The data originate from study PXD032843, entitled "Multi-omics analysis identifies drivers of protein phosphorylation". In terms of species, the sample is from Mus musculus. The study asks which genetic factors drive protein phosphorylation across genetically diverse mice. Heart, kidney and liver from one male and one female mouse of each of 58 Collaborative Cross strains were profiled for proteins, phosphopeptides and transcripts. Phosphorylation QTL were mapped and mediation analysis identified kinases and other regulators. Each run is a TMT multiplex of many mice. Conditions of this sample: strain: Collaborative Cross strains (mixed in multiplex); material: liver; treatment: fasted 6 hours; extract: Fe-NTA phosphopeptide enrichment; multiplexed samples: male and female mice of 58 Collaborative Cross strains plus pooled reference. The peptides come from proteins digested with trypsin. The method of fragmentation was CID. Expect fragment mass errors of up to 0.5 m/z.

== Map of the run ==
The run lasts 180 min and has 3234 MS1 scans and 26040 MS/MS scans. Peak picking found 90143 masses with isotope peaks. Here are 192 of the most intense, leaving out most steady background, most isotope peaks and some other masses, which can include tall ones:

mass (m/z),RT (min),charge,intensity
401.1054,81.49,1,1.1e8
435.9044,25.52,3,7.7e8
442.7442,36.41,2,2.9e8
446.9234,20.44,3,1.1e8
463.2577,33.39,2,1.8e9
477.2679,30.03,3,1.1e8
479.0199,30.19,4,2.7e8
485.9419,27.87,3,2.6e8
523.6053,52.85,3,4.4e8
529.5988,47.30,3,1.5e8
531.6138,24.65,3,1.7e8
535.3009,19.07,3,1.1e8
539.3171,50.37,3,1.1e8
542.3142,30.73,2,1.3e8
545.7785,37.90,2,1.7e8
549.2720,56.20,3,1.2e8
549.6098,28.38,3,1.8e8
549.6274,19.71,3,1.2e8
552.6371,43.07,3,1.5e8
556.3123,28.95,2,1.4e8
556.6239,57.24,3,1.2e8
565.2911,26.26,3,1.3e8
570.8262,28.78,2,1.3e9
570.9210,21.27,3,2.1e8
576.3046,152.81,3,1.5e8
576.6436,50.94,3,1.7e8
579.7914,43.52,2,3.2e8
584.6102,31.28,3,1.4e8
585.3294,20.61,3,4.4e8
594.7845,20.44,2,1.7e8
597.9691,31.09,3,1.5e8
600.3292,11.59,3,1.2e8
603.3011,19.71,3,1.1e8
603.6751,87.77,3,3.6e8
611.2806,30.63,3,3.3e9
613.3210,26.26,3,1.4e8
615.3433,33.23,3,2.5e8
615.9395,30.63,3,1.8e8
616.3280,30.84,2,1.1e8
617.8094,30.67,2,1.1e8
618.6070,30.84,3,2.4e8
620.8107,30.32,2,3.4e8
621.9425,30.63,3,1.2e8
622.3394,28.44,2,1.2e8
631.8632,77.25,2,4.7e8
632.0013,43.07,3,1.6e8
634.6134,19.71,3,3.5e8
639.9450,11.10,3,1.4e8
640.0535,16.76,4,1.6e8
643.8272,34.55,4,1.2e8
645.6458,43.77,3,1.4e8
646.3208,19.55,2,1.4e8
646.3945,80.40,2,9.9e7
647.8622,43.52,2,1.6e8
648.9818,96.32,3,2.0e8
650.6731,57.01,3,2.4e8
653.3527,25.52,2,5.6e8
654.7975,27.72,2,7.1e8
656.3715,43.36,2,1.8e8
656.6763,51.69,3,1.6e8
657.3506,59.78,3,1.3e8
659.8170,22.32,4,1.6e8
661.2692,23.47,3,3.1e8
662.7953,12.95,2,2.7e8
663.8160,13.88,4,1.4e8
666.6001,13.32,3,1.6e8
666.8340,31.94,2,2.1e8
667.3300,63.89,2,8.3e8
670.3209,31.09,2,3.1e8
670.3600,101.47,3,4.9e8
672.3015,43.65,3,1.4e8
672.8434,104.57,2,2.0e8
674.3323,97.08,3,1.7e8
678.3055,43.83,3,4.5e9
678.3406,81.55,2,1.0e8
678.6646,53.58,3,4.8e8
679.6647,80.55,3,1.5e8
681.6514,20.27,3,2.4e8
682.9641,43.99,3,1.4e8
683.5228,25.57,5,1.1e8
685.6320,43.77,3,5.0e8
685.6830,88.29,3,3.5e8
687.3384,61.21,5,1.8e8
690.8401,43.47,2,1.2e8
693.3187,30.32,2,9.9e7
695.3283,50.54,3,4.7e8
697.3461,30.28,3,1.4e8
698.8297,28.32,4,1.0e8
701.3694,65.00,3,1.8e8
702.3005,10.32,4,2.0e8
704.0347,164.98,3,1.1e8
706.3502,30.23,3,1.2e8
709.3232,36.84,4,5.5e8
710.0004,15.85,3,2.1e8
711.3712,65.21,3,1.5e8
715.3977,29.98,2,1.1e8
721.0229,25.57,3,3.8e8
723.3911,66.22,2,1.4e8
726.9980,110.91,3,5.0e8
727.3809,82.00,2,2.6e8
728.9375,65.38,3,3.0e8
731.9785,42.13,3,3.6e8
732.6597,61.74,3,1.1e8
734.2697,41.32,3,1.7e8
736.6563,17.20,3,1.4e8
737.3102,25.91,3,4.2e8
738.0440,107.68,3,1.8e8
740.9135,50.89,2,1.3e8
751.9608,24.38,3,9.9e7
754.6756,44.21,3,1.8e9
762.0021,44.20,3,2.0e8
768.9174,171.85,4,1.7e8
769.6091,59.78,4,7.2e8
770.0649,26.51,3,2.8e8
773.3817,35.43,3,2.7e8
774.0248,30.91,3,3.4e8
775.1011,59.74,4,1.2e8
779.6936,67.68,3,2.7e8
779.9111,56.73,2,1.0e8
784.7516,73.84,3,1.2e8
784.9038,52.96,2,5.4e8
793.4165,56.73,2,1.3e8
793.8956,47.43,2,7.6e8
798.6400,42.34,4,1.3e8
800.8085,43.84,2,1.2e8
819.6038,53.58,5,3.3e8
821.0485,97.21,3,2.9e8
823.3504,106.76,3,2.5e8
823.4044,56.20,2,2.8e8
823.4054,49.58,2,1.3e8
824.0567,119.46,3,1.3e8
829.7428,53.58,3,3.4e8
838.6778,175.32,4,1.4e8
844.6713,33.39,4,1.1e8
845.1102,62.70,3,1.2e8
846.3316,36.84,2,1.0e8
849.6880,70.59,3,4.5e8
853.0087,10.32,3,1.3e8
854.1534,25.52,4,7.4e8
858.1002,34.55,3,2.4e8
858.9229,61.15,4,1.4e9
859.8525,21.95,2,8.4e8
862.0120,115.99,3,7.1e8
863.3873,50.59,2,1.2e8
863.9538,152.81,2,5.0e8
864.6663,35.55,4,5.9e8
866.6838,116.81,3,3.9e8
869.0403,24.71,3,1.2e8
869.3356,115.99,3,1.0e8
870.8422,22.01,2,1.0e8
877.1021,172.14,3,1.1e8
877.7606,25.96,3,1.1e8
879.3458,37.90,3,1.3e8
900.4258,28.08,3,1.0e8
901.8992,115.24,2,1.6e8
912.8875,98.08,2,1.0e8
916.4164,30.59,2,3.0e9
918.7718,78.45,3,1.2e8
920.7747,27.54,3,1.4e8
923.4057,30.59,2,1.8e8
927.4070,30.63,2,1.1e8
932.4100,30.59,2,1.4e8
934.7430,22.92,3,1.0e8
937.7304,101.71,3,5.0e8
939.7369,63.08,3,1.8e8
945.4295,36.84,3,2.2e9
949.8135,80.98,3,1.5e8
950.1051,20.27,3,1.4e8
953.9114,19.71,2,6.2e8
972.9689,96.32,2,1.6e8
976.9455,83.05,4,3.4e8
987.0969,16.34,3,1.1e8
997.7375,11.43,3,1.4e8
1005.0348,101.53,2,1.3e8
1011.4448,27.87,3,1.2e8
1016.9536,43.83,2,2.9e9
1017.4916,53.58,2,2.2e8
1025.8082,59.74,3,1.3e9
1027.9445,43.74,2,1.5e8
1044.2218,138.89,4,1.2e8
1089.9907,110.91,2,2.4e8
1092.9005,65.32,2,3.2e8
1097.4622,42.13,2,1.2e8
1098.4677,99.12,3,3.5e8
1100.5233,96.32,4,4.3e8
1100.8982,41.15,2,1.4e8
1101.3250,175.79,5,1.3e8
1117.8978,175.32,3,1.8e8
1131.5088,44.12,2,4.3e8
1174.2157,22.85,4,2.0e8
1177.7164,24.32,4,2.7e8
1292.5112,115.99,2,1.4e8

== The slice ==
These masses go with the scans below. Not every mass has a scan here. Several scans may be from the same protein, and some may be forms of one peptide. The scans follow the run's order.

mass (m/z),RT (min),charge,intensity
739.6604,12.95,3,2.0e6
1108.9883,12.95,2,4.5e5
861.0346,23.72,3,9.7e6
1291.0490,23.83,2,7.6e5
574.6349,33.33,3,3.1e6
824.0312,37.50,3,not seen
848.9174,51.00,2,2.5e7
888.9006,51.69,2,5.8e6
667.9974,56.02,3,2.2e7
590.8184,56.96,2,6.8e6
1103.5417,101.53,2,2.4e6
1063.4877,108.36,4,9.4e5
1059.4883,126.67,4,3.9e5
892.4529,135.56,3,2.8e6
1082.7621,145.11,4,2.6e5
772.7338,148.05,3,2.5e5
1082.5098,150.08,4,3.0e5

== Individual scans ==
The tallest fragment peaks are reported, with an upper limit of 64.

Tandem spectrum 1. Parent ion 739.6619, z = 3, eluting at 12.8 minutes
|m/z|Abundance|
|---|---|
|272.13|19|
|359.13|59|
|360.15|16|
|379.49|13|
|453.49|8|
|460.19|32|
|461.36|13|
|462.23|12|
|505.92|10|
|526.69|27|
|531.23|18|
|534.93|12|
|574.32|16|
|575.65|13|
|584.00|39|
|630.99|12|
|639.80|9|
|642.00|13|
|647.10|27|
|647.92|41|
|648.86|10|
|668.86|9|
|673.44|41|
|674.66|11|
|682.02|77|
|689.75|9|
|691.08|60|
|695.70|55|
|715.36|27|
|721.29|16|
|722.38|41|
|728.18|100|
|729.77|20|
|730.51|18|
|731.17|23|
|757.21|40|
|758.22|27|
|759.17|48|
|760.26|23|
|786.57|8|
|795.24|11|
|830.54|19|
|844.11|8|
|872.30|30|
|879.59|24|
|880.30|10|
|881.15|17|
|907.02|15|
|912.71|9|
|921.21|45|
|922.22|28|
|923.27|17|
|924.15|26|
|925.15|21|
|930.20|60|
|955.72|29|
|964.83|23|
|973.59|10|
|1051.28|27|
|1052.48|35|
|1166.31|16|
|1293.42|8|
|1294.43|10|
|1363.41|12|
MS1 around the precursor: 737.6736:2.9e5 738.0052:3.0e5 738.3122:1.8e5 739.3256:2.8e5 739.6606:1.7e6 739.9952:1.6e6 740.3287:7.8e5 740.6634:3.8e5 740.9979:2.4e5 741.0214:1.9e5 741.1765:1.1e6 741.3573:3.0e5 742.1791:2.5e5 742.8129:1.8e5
Assigned peaks: 272.13 -> y2; 359.13 -> y3; 360.15 -> y3 M+1; 460.19 -> y4; 461.36 -> y4 M+1; 526.69 -> y9^2; 531.23 -> y5; 574.32 -> b4 or b9-H2O^2; 584.00 -> y10^2; 630.99 -> b5; 647.10 -> b10^2; 682.02 -> b11-H3PO4^2; 729.77 -> y12^2; 730.51 -> b12-H3PO4^2 or b11^2; 757.21 -> y7; 759.17 -> b6; 760.26 -> b6 M+1; 830.54 -> b14-H3PO4^2 or y15-H3PO4^2; 844.11 -> b13^2; 879.59 -> y15^2 or b14^2; 924.15 -> y8; 930.20 -> b15^2; 973.59 -> b16^2; 1051.28 -> b8; 1052.48 -> y9; 1166.31 -> y10; 1293.42 -> b10
Top candidate: [TMT6plex]-AASDGQYENQS[Phospho]PEATSPR [very high, 99%]
From: Tensin-1 (Tns1, E9Q0S6)

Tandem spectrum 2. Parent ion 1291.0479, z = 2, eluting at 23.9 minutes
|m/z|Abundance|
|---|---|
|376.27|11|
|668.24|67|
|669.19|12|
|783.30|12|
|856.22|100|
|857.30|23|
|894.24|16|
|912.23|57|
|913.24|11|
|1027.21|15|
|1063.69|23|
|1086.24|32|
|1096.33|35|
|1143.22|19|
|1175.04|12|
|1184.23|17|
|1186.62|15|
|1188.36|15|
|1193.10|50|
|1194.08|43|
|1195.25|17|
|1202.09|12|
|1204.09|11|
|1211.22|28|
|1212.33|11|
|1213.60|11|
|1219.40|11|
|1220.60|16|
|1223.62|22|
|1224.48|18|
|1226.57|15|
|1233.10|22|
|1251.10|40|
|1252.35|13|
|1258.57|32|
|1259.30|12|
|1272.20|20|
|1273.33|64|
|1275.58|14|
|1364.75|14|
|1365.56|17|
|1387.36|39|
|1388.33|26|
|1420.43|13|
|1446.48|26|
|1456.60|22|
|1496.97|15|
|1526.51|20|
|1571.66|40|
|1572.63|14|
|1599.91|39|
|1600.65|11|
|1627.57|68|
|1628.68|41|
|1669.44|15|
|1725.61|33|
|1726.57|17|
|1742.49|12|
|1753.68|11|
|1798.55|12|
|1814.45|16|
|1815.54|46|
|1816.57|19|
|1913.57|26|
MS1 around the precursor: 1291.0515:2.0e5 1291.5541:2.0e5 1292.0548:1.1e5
Assigned peaks: 376.27 -> y1; 668.24 -> y3; 669.19 -> y3 M+1; 783.30 -> y4; 856.22 -> b6; 857.30 -> b6 M+1; 894.24 -> y5-H2O; 912.23 -> y5; 913.24 -> y5 M+1; 1027.21 -> y6; 1063.69 -> y16^2; 1096.33 -> y7-H3PO4; 1143.22 -> b9; 1211.22 -> y8-H3PO4; 1212.33 -> y8-H3PO4 M+1; 1387.36 -> b11; 1388.33 -> b11 M+1; 1420.43 -> y9-H2O; 1456.60 -> b12-H3PO4; 1526.51 -> y11-H3PO4; 1627.57 -> y12-H3PO4; 1628.68 -> y12-H3PO4 M+1; 1669.44 -> b13; 1725.61 -> y12; 1726.57 -> y12 M+1; 1742.49 -> y13-H3PO4; 1798.55 -> b14; 1815.54 -> b15-H3PO4; 1816.57 -> b15-H3PO4 M+1; 1913.57 -> b15
Top candidate: [TMT6plex]-QPSQADTGEEDS[Phospho]DEDYEK[TMT6plex] [very high, 98%]
From: SH3 domain-binding protein 2 (Sh3bp2, Q06649)

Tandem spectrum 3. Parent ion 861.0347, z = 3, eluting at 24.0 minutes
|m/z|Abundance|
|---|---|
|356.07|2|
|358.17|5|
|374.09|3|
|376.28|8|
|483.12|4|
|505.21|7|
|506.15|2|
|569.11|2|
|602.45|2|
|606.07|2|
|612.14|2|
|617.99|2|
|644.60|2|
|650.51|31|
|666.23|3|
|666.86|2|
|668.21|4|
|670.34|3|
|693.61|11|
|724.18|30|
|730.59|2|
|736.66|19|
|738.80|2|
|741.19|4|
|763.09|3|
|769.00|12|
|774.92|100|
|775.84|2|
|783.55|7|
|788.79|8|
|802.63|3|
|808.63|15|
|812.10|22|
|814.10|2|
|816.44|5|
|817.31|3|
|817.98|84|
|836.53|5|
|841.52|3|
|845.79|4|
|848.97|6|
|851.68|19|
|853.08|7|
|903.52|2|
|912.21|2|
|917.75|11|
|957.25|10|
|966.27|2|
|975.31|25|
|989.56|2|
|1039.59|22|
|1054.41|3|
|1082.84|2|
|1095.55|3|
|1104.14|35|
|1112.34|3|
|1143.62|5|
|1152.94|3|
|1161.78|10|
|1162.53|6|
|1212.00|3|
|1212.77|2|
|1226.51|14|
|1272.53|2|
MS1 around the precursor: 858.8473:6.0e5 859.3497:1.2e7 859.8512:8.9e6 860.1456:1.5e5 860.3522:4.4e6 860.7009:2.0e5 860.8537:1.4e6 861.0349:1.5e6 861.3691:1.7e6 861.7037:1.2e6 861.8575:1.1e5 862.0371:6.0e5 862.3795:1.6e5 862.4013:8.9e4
The same neutral mass as scan 2, in a different charge state and at about the same time. Recurring here: scan 2's b9, y1, y3 and y4.
Assigned peaks: 376.28 -> y1; 505.21 -> y2; 506.15 -> y2 M+1; 668.21 -> y3; 670.34 -> b4; 769.00 -> b12-H2O^2; 783.55 -> y4; 957.25 -> b15^2 or b7; 1054.41 -> b17-H3PO4^2; 1112.34 -> y17^2; 1143.62 -> b9; 1272.53 -> b10
Top candidate: [TMT6plex]-QPSQADTGEEDS[Phospho]DEDYEK[TMT6plex] [high, 95%]
From: SH3 domain-binding protein 2 (Sh3bp2, Q06649)

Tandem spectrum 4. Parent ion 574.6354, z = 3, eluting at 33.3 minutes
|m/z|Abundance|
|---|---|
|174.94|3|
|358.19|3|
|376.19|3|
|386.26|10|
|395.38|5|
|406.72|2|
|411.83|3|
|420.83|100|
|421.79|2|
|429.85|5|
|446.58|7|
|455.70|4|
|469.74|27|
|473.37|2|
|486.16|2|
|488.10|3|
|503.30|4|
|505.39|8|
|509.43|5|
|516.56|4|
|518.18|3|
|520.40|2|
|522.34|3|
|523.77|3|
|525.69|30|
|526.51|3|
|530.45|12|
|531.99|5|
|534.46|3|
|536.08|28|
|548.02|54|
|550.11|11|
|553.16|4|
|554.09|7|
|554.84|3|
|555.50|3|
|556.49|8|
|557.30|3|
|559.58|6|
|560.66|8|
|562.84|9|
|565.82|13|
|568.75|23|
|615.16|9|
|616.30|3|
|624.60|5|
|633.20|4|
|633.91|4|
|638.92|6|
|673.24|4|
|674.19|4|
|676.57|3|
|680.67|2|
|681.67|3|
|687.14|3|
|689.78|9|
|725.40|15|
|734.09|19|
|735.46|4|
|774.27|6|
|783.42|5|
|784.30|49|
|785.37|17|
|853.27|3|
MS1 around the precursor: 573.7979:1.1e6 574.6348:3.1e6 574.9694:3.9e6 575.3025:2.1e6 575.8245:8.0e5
Assigned peaks: 174.94 -> y1; 358.19 -> b1; 386.26 -> b4^2; 420.83 -> b5-H3PO4^2; 469.74 -> b5^2 or b6-H3PO4^2; 486.16 -> b2; 525.69 -> b7-H3PO4^2; 565.82 -> b7-H2O^2; 568.75 -> prec-H2O^3; 615.16 -> b3; 616.30 -> b3 M+1; 633.20 -> b9-H3PO4^2; 689.78 -> b10-H3PO4^2; 725.40 -> b11-H3PO4^2; 784.30 -> y7; 785.37 -> y7 M+1; 853.27 -> y8-H3PO4
Top candidate: [TMT6plex]-QQERS[Phospho]PLQSLAR [very high, 99%]
From: Tensin-1 (Tns1, E9Q0S6)

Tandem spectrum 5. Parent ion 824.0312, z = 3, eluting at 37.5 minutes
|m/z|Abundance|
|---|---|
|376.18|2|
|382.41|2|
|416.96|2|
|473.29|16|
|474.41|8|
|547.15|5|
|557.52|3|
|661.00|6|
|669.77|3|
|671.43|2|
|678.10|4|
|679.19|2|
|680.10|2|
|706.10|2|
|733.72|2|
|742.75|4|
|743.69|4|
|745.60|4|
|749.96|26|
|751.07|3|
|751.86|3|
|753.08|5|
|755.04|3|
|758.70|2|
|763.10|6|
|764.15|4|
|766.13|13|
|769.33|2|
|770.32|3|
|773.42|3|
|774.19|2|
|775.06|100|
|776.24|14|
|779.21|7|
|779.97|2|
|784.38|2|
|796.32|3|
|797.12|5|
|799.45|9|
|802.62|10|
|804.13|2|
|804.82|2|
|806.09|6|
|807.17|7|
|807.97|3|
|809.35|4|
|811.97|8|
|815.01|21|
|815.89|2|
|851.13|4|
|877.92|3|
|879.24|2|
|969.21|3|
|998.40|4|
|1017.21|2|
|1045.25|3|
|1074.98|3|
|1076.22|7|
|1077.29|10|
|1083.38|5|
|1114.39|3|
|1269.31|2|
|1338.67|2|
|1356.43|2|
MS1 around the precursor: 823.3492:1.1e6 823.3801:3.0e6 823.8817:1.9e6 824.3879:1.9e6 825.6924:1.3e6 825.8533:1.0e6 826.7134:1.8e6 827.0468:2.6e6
Assigned peaks: 769.33 -> y15-H3PO4^2; 1114.39 -> y10
Top candidate: [TMT6plex]-EAFEEM[Oxidation]EGTSPSS[Phospho]PPHSVAR [moderate, 80%]; [TMT6plex]-EAFEEM[Oxidation]EGTSPS[Phospho]SPPHSVAR [very low, 5%]; another sequence or form [very low, 15%]
From: Tensin-1 (Tns1, E9Q0S6)

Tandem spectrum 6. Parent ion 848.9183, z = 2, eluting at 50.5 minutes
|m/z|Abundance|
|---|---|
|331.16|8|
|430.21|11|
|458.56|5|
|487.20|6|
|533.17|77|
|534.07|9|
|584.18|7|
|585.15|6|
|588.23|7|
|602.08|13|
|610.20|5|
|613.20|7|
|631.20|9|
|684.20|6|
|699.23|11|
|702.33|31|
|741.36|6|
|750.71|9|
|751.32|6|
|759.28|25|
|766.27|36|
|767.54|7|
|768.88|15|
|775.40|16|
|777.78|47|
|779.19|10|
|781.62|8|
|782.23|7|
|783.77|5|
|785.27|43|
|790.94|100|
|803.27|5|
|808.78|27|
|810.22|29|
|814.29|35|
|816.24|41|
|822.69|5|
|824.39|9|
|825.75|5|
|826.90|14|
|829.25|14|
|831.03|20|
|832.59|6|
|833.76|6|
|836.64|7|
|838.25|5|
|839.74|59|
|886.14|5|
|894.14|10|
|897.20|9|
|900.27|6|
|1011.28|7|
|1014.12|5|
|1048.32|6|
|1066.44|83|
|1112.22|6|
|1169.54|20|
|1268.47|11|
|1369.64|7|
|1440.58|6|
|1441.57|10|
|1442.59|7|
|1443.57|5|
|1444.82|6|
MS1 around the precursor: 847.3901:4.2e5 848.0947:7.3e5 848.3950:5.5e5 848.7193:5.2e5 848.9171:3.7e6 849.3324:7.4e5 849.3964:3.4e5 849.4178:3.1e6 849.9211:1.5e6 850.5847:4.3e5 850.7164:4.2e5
Assigned peaks: 331.16 -> b1; 430.21 -> b2; 487.20 -> b3; 533.17 -> y5; 534.07 -> y5 M+1; 588.23 -> b4; 602.08 -> y6-H3PO4; 699.23 -> y7-H3PO4; 702.33 -> b5; 775.40 -> a6; 779.19 -> y7-H2O; 785.27 -> b6-H2O; 803.27 -> b6; 839.74 -> prec-H2O^2; 894.14 -> y8; 897.20 -> y9-H3PO4; 900.27 -> b7; 1011.28 -> y10-H3PO4; 1066.44 -> b9-H3PO4; 1169.54 -> y12-H3PO4; 1268.47 -> y13-H3PO4
Top candidate: [TMT6plex]-TVGTNTPPS[Phospho]PGFGR [moderate, 70%]; [TMT6plex]-TVGTNT[Phospho]PPSPGFGR [very low, 30%]
From: Tensin-1 (Tns1, E9Q0S6)

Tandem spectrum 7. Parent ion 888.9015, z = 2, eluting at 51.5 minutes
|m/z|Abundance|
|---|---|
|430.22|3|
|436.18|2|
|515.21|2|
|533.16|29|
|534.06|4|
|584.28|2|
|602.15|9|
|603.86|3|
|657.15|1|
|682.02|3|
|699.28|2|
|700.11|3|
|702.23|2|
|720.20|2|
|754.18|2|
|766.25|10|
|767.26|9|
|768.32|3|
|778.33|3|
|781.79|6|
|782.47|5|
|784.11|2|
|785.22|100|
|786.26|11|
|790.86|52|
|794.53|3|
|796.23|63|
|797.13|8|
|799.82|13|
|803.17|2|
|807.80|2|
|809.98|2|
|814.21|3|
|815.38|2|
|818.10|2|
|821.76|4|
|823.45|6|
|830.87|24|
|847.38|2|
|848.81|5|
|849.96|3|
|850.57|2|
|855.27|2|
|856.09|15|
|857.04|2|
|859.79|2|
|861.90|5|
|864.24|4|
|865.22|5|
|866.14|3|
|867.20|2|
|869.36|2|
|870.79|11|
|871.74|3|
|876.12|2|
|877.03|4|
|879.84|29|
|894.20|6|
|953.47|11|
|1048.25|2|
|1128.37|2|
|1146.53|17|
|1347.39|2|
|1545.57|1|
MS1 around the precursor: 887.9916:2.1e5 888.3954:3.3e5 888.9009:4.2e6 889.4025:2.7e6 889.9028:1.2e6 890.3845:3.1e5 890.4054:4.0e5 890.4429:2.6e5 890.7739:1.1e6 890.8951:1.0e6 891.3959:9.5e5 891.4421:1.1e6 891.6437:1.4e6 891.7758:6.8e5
Assigned peaks: 430.22 -> b2; 436.18 -> y4; 515.21 -> y5-H2O; 533.16 -> y5; 534.06 -> y5 M+1; 602.15 -> y6-H3PO4; 682.02 -> y6-H2O; 699.28 -> y7-H3PO4; 700.11 -> y6; 785.22 -> b6-H3PO4; 786.26 -> b6-H3PO4 M+1; 796.23 -> y8-H3PO4; 865.22 -> b6-H2O; 879.84 -> prec-H2O^2; 894.20 -> y8; 1146.53 -> b9-H3PO4; 1545.57 -> b12
Top candidate: [TMT6plex]-TVGT[Phospho]NTPPS[Phospho]PGFGR [low, 55%]; [TMT6plex]-TVGTNT[Phospho]PPS[Phospho]PGFGR [very low, 35%]; [TMT6plex]-T[Phospho]VGTNTPPS[Phospho]PGFGR [very low, 5%]
From: Tensin-1 (Tns1, E9Q0S6)

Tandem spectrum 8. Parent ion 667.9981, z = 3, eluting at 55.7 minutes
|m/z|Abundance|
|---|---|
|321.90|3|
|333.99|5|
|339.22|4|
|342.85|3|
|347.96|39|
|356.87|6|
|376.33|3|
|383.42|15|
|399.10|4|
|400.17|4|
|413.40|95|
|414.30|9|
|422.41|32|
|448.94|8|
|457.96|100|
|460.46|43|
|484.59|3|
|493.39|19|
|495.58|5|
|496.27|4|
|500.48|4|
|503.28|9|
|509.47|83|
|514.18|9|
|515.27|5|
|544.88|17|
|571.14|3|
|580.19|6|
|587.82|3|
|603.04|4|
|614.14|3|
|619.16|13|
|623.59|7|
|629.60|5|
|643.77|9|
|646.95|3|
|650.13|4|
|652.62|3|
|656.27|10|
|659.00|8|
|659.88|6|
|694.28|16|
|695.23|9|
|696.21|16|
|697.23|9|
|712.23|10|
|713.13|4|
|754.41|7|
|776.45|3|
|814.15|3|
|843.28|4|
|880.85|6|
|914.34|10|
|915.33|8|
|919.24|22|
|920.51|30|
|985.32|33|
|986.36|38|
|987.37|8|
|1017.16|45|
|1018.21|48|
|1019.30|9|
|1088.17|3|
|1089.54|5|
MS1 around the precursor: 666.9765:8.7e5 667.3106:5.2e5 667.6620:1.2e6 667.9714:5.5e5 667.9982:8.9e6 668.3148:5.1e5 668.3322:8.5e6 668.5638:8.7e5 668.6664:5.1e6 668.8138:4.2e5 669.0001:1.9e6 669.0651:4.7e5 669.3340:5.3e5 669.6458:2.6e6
Assigned peaks: 399.10 -> y3; 460.46 -> y8^2; 493.39 -> b8^2; 495.58 -> y10-H3PO4^2; 509.47 -> y9^2; 514.18 -> b3; 544.88 -> y10^2; 580.19 -> y11^2; 694.28 -> b5-H2O; 696.21 -> y6; 697.23 -> y6 M+1; 712.23 -> b5; 713.13 -> b5 M+1; 843.28 -> b6; 914.34 -> b7 or b16^2; 919.24 -> y9-H3PO4; 985.32 -> b8; 1017.16 -> y9
Top candidate: [TMT6plex]-AVNPTMAAPGS[Phospho]PSLSHR [moderate, 65%]; [TMT6plex]-AVNPTMAAPGSPS[Phospho]LSHR [very low, 25%]; [TMT6plex]-AVNPTMAAPGSPSLS[Phospho]HR [very low, 10%]
From: Tensin-1 (Tns1, E9Q0S6)

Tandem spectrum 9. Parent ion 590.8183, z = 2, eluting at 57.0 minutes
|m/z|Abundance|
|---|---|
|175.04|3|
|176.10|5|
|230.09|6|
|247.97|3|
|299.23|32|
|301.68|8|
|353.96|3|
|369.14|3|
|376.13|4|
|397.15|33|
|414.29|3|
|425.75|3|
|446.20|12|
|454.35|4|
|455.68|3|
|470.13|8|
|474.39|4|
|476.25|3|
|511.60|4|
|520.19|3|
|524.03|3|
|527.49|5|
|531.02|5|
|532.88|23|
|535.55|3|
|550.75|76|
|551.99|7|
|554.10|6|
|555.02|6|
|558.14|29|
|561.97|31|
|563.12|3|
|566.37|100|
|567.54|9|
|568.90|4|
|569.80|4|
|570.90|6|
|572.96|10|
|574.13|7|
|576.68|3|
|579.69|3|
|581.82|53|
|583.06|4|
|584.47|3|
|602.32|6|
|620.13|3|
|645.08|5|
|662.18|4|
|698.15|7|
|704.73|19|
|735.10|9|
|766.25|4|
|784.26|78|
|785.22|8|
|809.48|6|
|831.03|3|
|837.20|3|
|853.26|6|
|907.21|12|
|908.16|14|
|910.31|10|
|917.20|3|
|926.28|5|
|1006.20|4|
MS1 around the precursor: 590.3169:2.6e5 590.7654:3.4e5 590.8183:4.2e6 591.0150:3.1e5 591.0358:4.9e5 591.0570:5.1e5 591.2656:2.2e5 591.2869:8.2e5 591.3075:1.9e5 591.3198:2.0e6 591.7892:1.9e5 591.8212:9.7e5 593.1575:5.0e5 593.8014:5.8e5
Assigned peaks: 175.04 -> y1; 369.14 -> a1; 397.15 -> b1; 446.20 -> y4; 581.82 -> prec-H2O^2; 735.10 -> b4; 766.25 -> y7-H2O; 784.26 -> y7; 785.22 -> y7 M+1; 837.20 -> b6-H3PO4; 908.16 -> b7-H3PO4
Top candidate: [TMT6plex]-S[Phospho]PLQSLAR [very high, 98%]
From: Tensin-1 (Tns1, E9Q0S6)

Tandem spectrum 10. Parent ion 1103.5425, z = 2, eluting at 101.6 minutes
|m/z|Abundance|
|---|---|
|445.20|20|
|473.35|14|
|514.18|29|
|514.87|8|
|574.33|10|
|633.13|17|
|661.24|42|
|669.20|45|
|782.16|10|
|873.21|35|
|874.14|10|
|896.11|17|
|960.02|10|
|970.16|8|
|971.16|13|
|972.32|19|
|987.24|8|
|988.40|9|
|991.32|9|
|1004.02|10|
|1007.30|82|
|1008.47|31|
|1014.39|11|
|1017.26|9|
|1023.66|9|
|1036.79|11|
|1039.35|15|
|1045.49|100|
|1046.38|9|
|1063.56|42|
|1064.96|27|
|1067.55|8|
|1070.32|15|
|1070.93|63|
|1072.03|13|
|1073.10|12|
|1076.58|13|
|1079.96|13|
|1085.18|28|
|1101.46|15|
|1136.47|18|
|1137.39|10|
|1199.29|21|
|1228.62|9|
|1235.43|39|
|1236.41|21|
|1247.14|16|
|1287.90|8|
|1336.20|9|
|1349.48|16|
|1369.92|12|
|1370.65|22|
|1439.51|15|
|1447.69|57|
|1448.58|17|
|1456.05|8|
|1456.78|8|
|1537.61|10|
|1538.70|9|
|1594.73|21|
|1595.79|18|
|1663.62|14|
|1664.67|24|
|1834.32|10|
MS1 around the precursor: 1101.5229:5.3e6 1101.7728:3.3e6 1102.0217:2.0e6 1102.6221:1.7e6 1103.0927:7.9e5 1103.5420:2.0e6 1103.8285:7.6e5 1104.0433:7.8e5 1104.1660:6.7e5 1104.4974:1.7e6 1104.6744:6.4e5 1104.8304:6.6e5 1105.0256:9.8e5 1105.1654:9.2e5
Assigned peaks: 445.20 -> b2; 514.18 -> b3-H3PO4; 661.24 -> b4-H3PO4; 669.20 -> y6; 782.16 -> y7; 873.21 -> b6-H3PO4; 874.14 -> b6-H3PO4 M+1; 971.16 -> b6; 972.32 -> b7-H3PO4; 1007.30 -> y9; 1008.47 -> y9 M+1; 1070.32 -> b7; 1101.46 -> b8-H3PO4; 1136.47 -> y10; 1137.39 -> y10 M+1; 1199.29 -> b8; 1235.43 -> y11; 1236.41 -> y11 M+1; 1439.51 -> b11-H3PO4; 1447.69 -> y13; 1448.58 -> y13 M+1; 1537.61 -> b11; 1538.70 -> b11 M+1; 1594.73 -> y14; 1595.79 -> y14 M+1; 1663.62 -> y15-H3PO4; 1664.67 -> b13-H3PO4
Top candidate: [TMT6plex]-SQS[Phospho]FPDVEPQLPQAPTR [high, 95%]
From: Tensin-1 (Tns1, E9Q0S6)

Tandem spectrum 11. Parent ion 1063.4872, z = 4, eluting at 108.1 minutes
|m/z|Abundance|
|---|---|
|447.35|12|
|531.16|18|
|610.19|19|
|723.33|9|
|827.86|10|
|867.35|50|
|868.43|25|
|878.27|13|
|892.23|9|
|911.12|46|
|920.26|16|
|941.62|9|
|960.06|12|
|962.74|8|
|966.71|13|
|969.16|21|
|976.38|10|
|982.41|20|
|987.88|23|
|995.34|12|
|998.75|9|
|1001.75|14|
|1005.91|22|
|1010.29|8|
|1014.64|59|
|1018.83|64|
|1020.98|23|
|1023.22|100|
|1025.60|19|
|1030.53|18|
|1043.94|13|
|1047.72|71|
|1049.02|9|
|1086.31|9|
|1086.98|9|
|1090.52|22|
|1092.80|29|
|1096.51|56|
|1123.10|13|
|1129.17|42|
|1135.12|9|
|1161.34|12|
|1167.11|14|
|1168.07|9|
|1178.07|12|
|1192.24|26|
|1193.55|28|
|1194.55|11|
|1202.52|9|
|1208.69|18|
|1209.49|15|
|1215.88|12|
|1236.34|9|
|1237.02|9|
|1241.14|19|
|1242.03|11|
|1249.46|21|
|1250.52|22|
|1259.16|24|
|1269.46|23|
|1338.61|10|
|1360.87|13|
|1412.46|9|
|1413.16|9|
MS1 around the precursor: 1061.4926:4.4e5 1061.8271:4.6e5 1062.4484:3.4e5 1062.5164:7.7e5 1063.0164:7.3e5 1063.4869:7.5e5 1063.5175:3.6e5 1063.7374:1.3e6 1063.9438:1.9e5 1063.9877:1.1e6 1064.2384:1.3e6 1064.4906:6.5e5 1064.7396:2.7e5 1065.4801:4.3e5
Assigned peaks: 447.35 -> y2; 531.16 -> b2; 610.19 -> y3; 723.33 -> y4; 867.35 -> y6; 868.43 -> y6 M+1; 878.27 -> b5-H3PO4; 911.12 -> b13-H3PO4^2; 976.38 -> b5 or y25^3; 982.41 -> y7; 1167.11 -> y20^2; 1241.14 -> b19-H3PO4^2 or y31^3; 1249.46 -> y10; 1269.46 -> b20-H3PO4^2
Top candidate: [TMT6plex]-WDS[Phospho]YDNFSGHREDGM[Oxidation]EEVVGHTQGPLDGSLYAK[TMT6plex] [moderate, 80%]; [TMT6plex]-WDSYDNFS[Phospho]GHREDGM[Oxidation]EEVVGHTQGPLDGSLYAK[TMT6plex] [very low, 10%]; another sequence or form [very low, 10%]
From: Tensin-1 (Tns1, E9Q0S6)

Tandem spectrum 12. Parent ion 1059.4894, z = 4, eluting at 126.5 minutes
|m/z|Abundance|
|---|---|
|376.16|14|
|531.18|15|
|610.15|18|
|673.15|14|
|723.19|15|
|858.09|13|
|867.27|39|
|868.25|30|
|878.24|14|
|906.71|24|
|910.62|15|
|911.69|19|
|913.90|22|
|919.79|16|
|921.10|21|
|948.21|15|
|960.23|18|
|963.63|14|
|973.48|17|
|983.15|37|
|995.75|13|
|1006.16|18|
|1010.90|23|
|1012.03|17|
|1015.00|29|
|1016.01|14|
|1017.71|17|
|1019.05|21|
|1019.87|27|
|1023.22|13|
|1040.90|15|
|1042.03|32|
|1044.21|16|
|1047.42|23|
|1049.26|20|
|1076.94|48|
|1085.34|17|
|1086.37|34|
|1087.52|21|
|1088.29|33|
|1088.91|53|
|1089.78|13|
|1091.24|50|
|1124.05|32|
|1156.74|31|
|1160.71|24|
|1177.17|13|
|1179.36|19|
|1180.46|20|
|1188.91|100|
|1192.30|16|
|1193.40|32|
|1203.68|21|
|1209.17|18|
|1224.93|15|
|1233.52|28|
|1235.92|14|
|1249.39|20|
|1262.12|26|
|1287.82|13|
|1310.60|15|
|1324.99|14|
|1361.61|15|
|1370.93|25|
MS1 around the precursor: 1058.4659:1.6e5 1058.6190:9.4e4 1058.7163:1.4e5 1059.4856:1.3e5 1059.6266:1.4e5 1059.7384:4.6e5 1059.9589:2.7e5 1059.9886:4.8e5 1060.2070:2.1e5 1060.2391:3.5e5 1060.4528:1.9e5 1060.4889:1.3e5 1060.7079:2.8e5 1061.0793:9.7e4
Assigned peaks: 376.16 -> y1; 531.18 -> b2; 867.27 -> y6; 906.71 -> y23^3; 960.23 -> b13^2; 1085.34 -> b26^3; 1310.60 -> b20^2
Top candidate: [TMT6plex]-WDS[Phospho]YDNFSGHREDGMEEVVGHTQGPLDGSLYAK[TMT6plex] [low, 45%]; [TMT6plex]-WDSYDNFS[Phospho]GHREDGMEEVVGHTQGPLDGSLYAK[TMT6plex] [very low, 25%]; [TMT6plex]-WDSYDNFSGHREDGMEEVVGHT[Phospho]QGPLDGSLYAK[TMT6plex] [very low, 20%]; [TMT6plex]-WDSYDNFSGHREDGMEEVVGHTQGPLDGS[Phospho]LYAK[TMT6plex] [very low, 5%]
From: Tensin-1 (Tns1, E9Q0S6)

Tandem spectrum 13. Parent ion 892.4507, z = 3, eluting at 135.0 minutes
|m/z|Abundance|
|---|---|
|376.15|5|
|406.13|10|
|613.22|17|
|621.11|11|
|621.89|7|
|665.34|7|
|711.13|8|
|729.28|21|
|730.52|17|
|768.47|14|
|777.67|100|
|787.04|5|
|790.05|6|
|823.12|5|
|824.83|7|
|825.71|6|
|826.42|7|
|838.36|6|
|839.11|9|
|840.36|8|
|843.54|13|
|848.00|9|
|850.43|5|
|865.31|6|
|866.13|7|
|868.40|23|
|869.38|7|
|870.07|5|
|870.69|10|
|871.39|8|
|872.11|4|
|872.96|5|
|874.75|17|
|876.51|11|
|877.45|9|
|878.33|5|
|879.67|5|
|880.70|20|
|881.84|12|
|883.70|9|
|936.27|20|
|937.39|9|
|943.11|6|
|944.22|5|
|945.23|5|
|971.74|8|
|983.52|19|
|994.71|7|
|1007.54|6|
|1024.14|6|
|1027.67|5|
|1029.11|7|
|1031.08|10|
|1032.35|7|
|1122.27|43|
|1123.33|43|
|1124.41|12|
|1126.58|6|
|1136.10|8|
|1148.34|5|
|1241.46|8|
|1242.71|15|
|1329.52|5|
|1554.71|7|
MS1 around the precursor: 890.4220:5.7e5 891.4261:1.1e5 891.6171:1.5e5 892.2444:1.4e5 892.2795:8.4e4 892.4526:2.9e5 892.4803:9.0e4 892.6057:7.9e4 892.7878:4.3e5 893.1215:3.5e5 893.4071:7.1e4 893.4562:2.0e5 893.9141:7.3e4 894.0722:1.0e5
Assigned peaks: 406.13 -> y4; 613.22 -> b4-H3PO4; 621.11 -> y12^2; 711.13 -> b4; 729.28 -> y7; 768.47 -> y16-H2O^2; 777.67 -> y16^2; 838.36 -> b7-H3PO4; 840.36 -> y8-NH3; 865.31 -> b6; 870.69 -> y17^2; 936.27 -> b7; 937.39 -> b7 M+1; 1032.35 -> y21^2; 1122.27 -> b8; 1241.46 -> y12; 1329.52 -> b11-H2O
Top candidate: [TMT6plex]-SQS[Phospho]VPGAWPGASPLSSQPLLGSSR [moderate, 70%]; [TMT6plex]-S[Phospho]QSVPGAWPGASPLSSQPLLGSSR [very low, 15%]
From: Tensin-1 (Tns1, E9Q0S6)

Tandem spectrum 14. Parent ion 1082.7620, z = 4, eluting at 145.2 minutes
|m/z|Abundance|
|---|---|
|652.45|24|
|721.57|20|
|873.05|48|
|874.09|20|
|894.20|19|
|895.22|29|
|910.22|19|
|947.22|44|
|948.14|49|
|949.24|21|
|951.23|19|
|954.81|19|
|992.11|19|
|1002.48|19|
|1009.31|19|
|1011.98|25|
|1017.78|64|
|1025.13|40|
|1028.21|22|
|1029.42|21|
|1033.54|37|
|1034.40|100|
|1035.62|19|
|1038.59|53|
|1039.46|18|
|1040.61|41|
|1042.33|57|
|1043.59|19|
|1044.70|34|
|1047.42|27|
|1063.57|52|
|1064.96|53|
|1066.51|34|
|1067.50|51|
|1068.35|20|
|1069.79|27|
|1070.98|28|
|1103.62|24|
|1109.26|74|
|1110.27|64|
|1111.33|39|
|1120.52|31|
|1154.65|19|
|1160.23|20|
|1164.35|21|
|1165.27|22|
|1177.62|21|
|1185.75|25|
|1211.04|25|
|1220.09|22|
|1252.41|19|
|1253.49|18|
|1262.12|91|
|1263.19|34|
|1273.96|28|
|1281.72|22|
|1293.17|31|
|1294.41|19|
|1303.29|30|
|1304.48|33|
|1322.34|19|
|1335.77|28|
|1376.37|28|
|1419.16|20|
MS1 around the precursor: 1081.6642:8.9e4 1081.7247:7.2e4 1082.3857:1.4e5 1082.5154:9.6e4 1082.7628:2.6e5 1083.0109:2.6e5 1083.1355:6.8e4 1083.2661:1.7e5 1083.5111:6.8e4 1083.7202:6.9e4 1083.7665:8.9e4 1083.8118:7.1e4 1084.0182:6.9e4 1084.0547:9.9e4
Assigned peaks: none
Top candidate: unknown

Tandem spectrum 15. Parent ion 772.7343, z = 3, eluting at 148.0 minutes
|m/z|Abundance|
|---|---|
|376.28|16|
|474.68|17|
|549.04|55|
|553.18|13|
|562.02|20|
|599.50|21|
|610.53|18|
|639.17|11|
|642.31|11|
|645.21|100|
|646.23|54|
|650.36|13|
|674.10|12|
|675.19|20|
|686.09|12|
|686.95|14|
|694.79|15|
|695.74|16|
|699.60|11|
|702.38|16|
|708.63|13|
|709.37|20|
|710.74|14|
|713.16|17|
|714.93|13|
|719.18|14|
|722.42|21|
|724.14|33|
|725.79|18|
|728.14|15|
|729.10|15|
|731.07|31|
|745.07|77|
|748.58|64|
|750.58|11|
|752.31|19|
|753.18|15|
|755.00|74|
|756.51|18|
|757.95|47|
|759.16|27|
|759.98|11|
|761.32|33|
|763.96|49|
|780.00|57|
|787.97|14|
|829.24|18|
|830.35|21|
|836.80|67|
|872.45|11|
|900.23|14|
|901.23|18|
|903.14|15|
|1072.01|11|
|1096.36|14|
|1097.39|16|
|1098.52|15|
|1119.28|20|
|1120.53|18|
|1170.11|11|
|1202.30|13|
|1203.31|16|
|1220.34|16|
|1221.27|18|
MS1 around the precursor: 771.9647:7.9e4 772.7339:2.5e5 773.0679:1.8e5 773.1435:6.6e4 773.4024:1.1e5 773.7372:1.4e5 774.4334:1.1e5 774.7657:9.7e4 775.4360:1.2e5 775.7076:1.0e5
Assigned peaks: 549.04 -> y10^2; 599.50 -> y11^2; 610.53 -> b9^2 or b10-H3PO4^2; 639.17 -> b4; 645.21 -> y5; 646.23 -> y5 M+1; 650.36 -> b10-H2O^2; 699.60 -> y13^2 or b11-H2O^2; 708.63 -> b11^2; 731.07 -> b13-H3PO4^2; 752.31 -> b5; 780.00 -> b13^2; 829.24 -> y7; 836.80 -> b14^2; 901.23 -> b6-H2O; 903.14 -> y16^2 or y17-H3PO4^2; 1096.36 -> y10; 1119.28 -> b8; 1220.34 -> b9
Top candidate: [TMT6plex]-PSPQLS[Phospho]AETPVAALPEFPR [low, 60%]; [TMT6plex]-PS[Phospho]PQLSAETPVAALPEFPR [very low, 30%]; [TMT6plex]-PSPQLSAET[Phospho]PVAALPEFPR [very low, 5%]
From: Tensin-1 (Tns1, E9Q0S6)

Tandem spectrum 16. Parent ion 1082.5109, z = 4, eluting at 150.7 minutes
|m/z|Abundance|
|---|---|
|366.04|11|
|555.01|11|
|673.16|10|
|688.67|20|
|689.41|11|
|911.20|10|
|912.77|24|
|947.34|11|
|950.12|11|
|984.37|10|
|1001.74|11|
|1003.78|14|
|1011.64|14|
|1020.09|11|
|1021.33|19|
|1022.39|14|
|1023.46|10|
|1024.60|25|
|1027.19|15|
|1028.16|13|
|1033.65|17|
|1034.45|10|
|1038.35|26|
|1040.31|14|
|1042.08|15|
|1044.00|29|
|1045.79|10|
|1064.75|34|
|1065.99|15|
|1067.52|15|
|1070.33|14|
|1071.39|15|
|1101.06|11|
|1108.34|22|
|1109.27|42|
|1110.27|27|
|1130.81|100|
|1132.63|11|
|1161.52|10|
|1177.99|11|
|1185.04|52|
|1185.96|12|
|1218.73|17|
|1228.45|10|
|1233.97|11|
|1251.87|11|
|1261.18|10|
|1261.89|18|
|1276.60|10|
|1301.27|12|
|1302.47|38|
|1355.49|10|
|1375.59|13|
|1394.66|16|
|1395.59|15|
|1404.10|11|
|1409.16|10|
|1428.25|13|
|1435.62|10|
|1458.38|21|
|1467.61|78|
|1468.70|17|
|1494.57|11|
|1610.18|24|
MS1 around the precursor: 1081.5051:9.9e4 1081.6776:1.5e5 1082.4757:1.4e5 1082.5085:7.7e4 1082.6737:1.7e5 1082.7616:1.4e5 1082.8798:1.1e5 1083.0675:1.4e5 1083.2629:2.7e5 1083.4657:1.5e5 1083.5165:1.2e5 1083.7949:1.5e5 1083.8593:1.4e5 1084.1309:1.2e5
Assigned peaks: 673.16 -> b5-NH3; 912.77 -> y18^2; 1021.33 -> b8-NH3; 1022.39 -> b8-NH3 M+1; 1027.19 -> y9; 1038.35 -> b8; 1109.27 -> b9; 1110.27 -> b9 M+1; 1161.52 -> b21-H2O^2; 1251.87 -> b22^2; 1394.66 -> b12; 1395.59 -> b12 M+1; 1467.61 -> y28^2
Top candidate: [TMT6plex]-QSSASGYQAPSTPSFPVSPAYYPGLSSPATSPSPDS[Phospho]AAFR [very low, 15%]; [TMT6plex]-QSSASGYQAPSTPSFPVSPAYYPGLSSPATSPS[Phospho]PDSAAFR [very low, 10%]; [TMT6plex]-QSSASGYQAPSTPSFPVSPAYYPGLSSPATS[Phospho]PSPDSAAFR [very low, 10%]; [TMT6plex]-QSSASGYQAPSTPSFPVSPAYYPGLSS[Phospho]PATSPSPDSAAFR [very low, 10%]; another sequence or form [low, 55%]
From: Tensin-1 (Tns1, E9Q0S6), if the peptide is right

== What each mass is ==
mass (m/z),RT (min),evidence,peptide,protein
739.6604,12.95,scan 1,[TMT6plex]-AASDGQYENQS[Phospho]PEATSPR,Tns1
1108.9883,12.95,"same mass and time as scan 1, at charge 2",[TMT6plex]-AASDGQYENQS[Phospho]PEATSPR,Tns1
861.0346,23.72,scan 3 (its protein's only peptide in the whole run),[TMT6plex]-QPSQADTGEEDS[Phospho]DEDYEK[TMT6plex],Sh3bp2 (rests on one peptide)
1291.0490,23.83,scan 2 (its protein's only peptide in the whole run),[TMT6plex]-QPSQADTGEEDS[Phospho]DEDYEK[TMT6plex],Sh3bp2 (rests on one peptide)
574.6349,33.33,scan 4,[TMT6plex]-QQERS[Phospho]PLQSLAR,Tns1
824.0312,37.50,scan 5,[TMT6plex]-EAFEEM[Oxidation]EGTSPSS[Phospho]PPHSVAR (site uncertain),Tns1
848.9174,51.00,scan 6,[TMT6plex]-TVGTNTPPS[Phospho]PGFGR (site uncertain),Tns1
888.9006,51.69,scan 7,[TMT6plex]-TVGT[Phospho]NTPPS[Phospho]PGFGR (site uncertain),Tns1
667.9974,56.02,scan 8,[TMT6plex]-AVNPTMAAPGS[Phospho]PSLSHR (site uncertain),Tns1
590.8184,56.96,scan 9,[TMT6plex]-S[Phospho]PLQSLAR,Tns1
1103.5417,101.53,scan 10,[TMT6plex]-SQS[Phospho]FPDVEPQLPQAPTR,Tns1
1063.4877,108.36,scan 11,[TMT6plex]-WDS[Phospho]YDNFSGHREDGM[Oxidation]EEVVGHTQGPLDGSLYAK[TMT6plex] (site uncertain),Tns1
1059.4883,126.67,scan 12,[TMT6plex]-WDS[Phospho]YDNFSGHREDGMEEVVGHTQGPLDGSLYAK[TMT6plex] (site uncertain),Tns1
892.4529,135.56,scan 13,[TMT6plex]-SQS[Phospho]VPGAWPGASPLSSQPLLGSSR (site uncertain),Tns1
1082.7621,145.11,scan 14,unknown,-
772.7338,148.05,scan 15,[TMT6plex]-PSPQLS[Phospho]AETPVAALPEFPR (site uncertain),Tns1
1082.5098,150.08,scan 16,[TMT6plex]-QSSASGYQAPSTPSFPVSPAYYPGLSSPATSPSPDS[Phospho]AAFR (only a guess),"Tns1, if the peptide is right"

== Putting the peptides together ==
- Scans 1, 4, 5, 6, 7, 8, 9, 10, 11, 12, 13 and 15: 10 peptides of Tensin-1 (Tns1, E9Q0S6). These scans cover residues 507-539, 790-806, 832-843, 846-864, 897-920, 1052-1069, 1106-1125, 1338-1351 and 1353-1369 of its 1888 residues. Scan 16 may belong here too.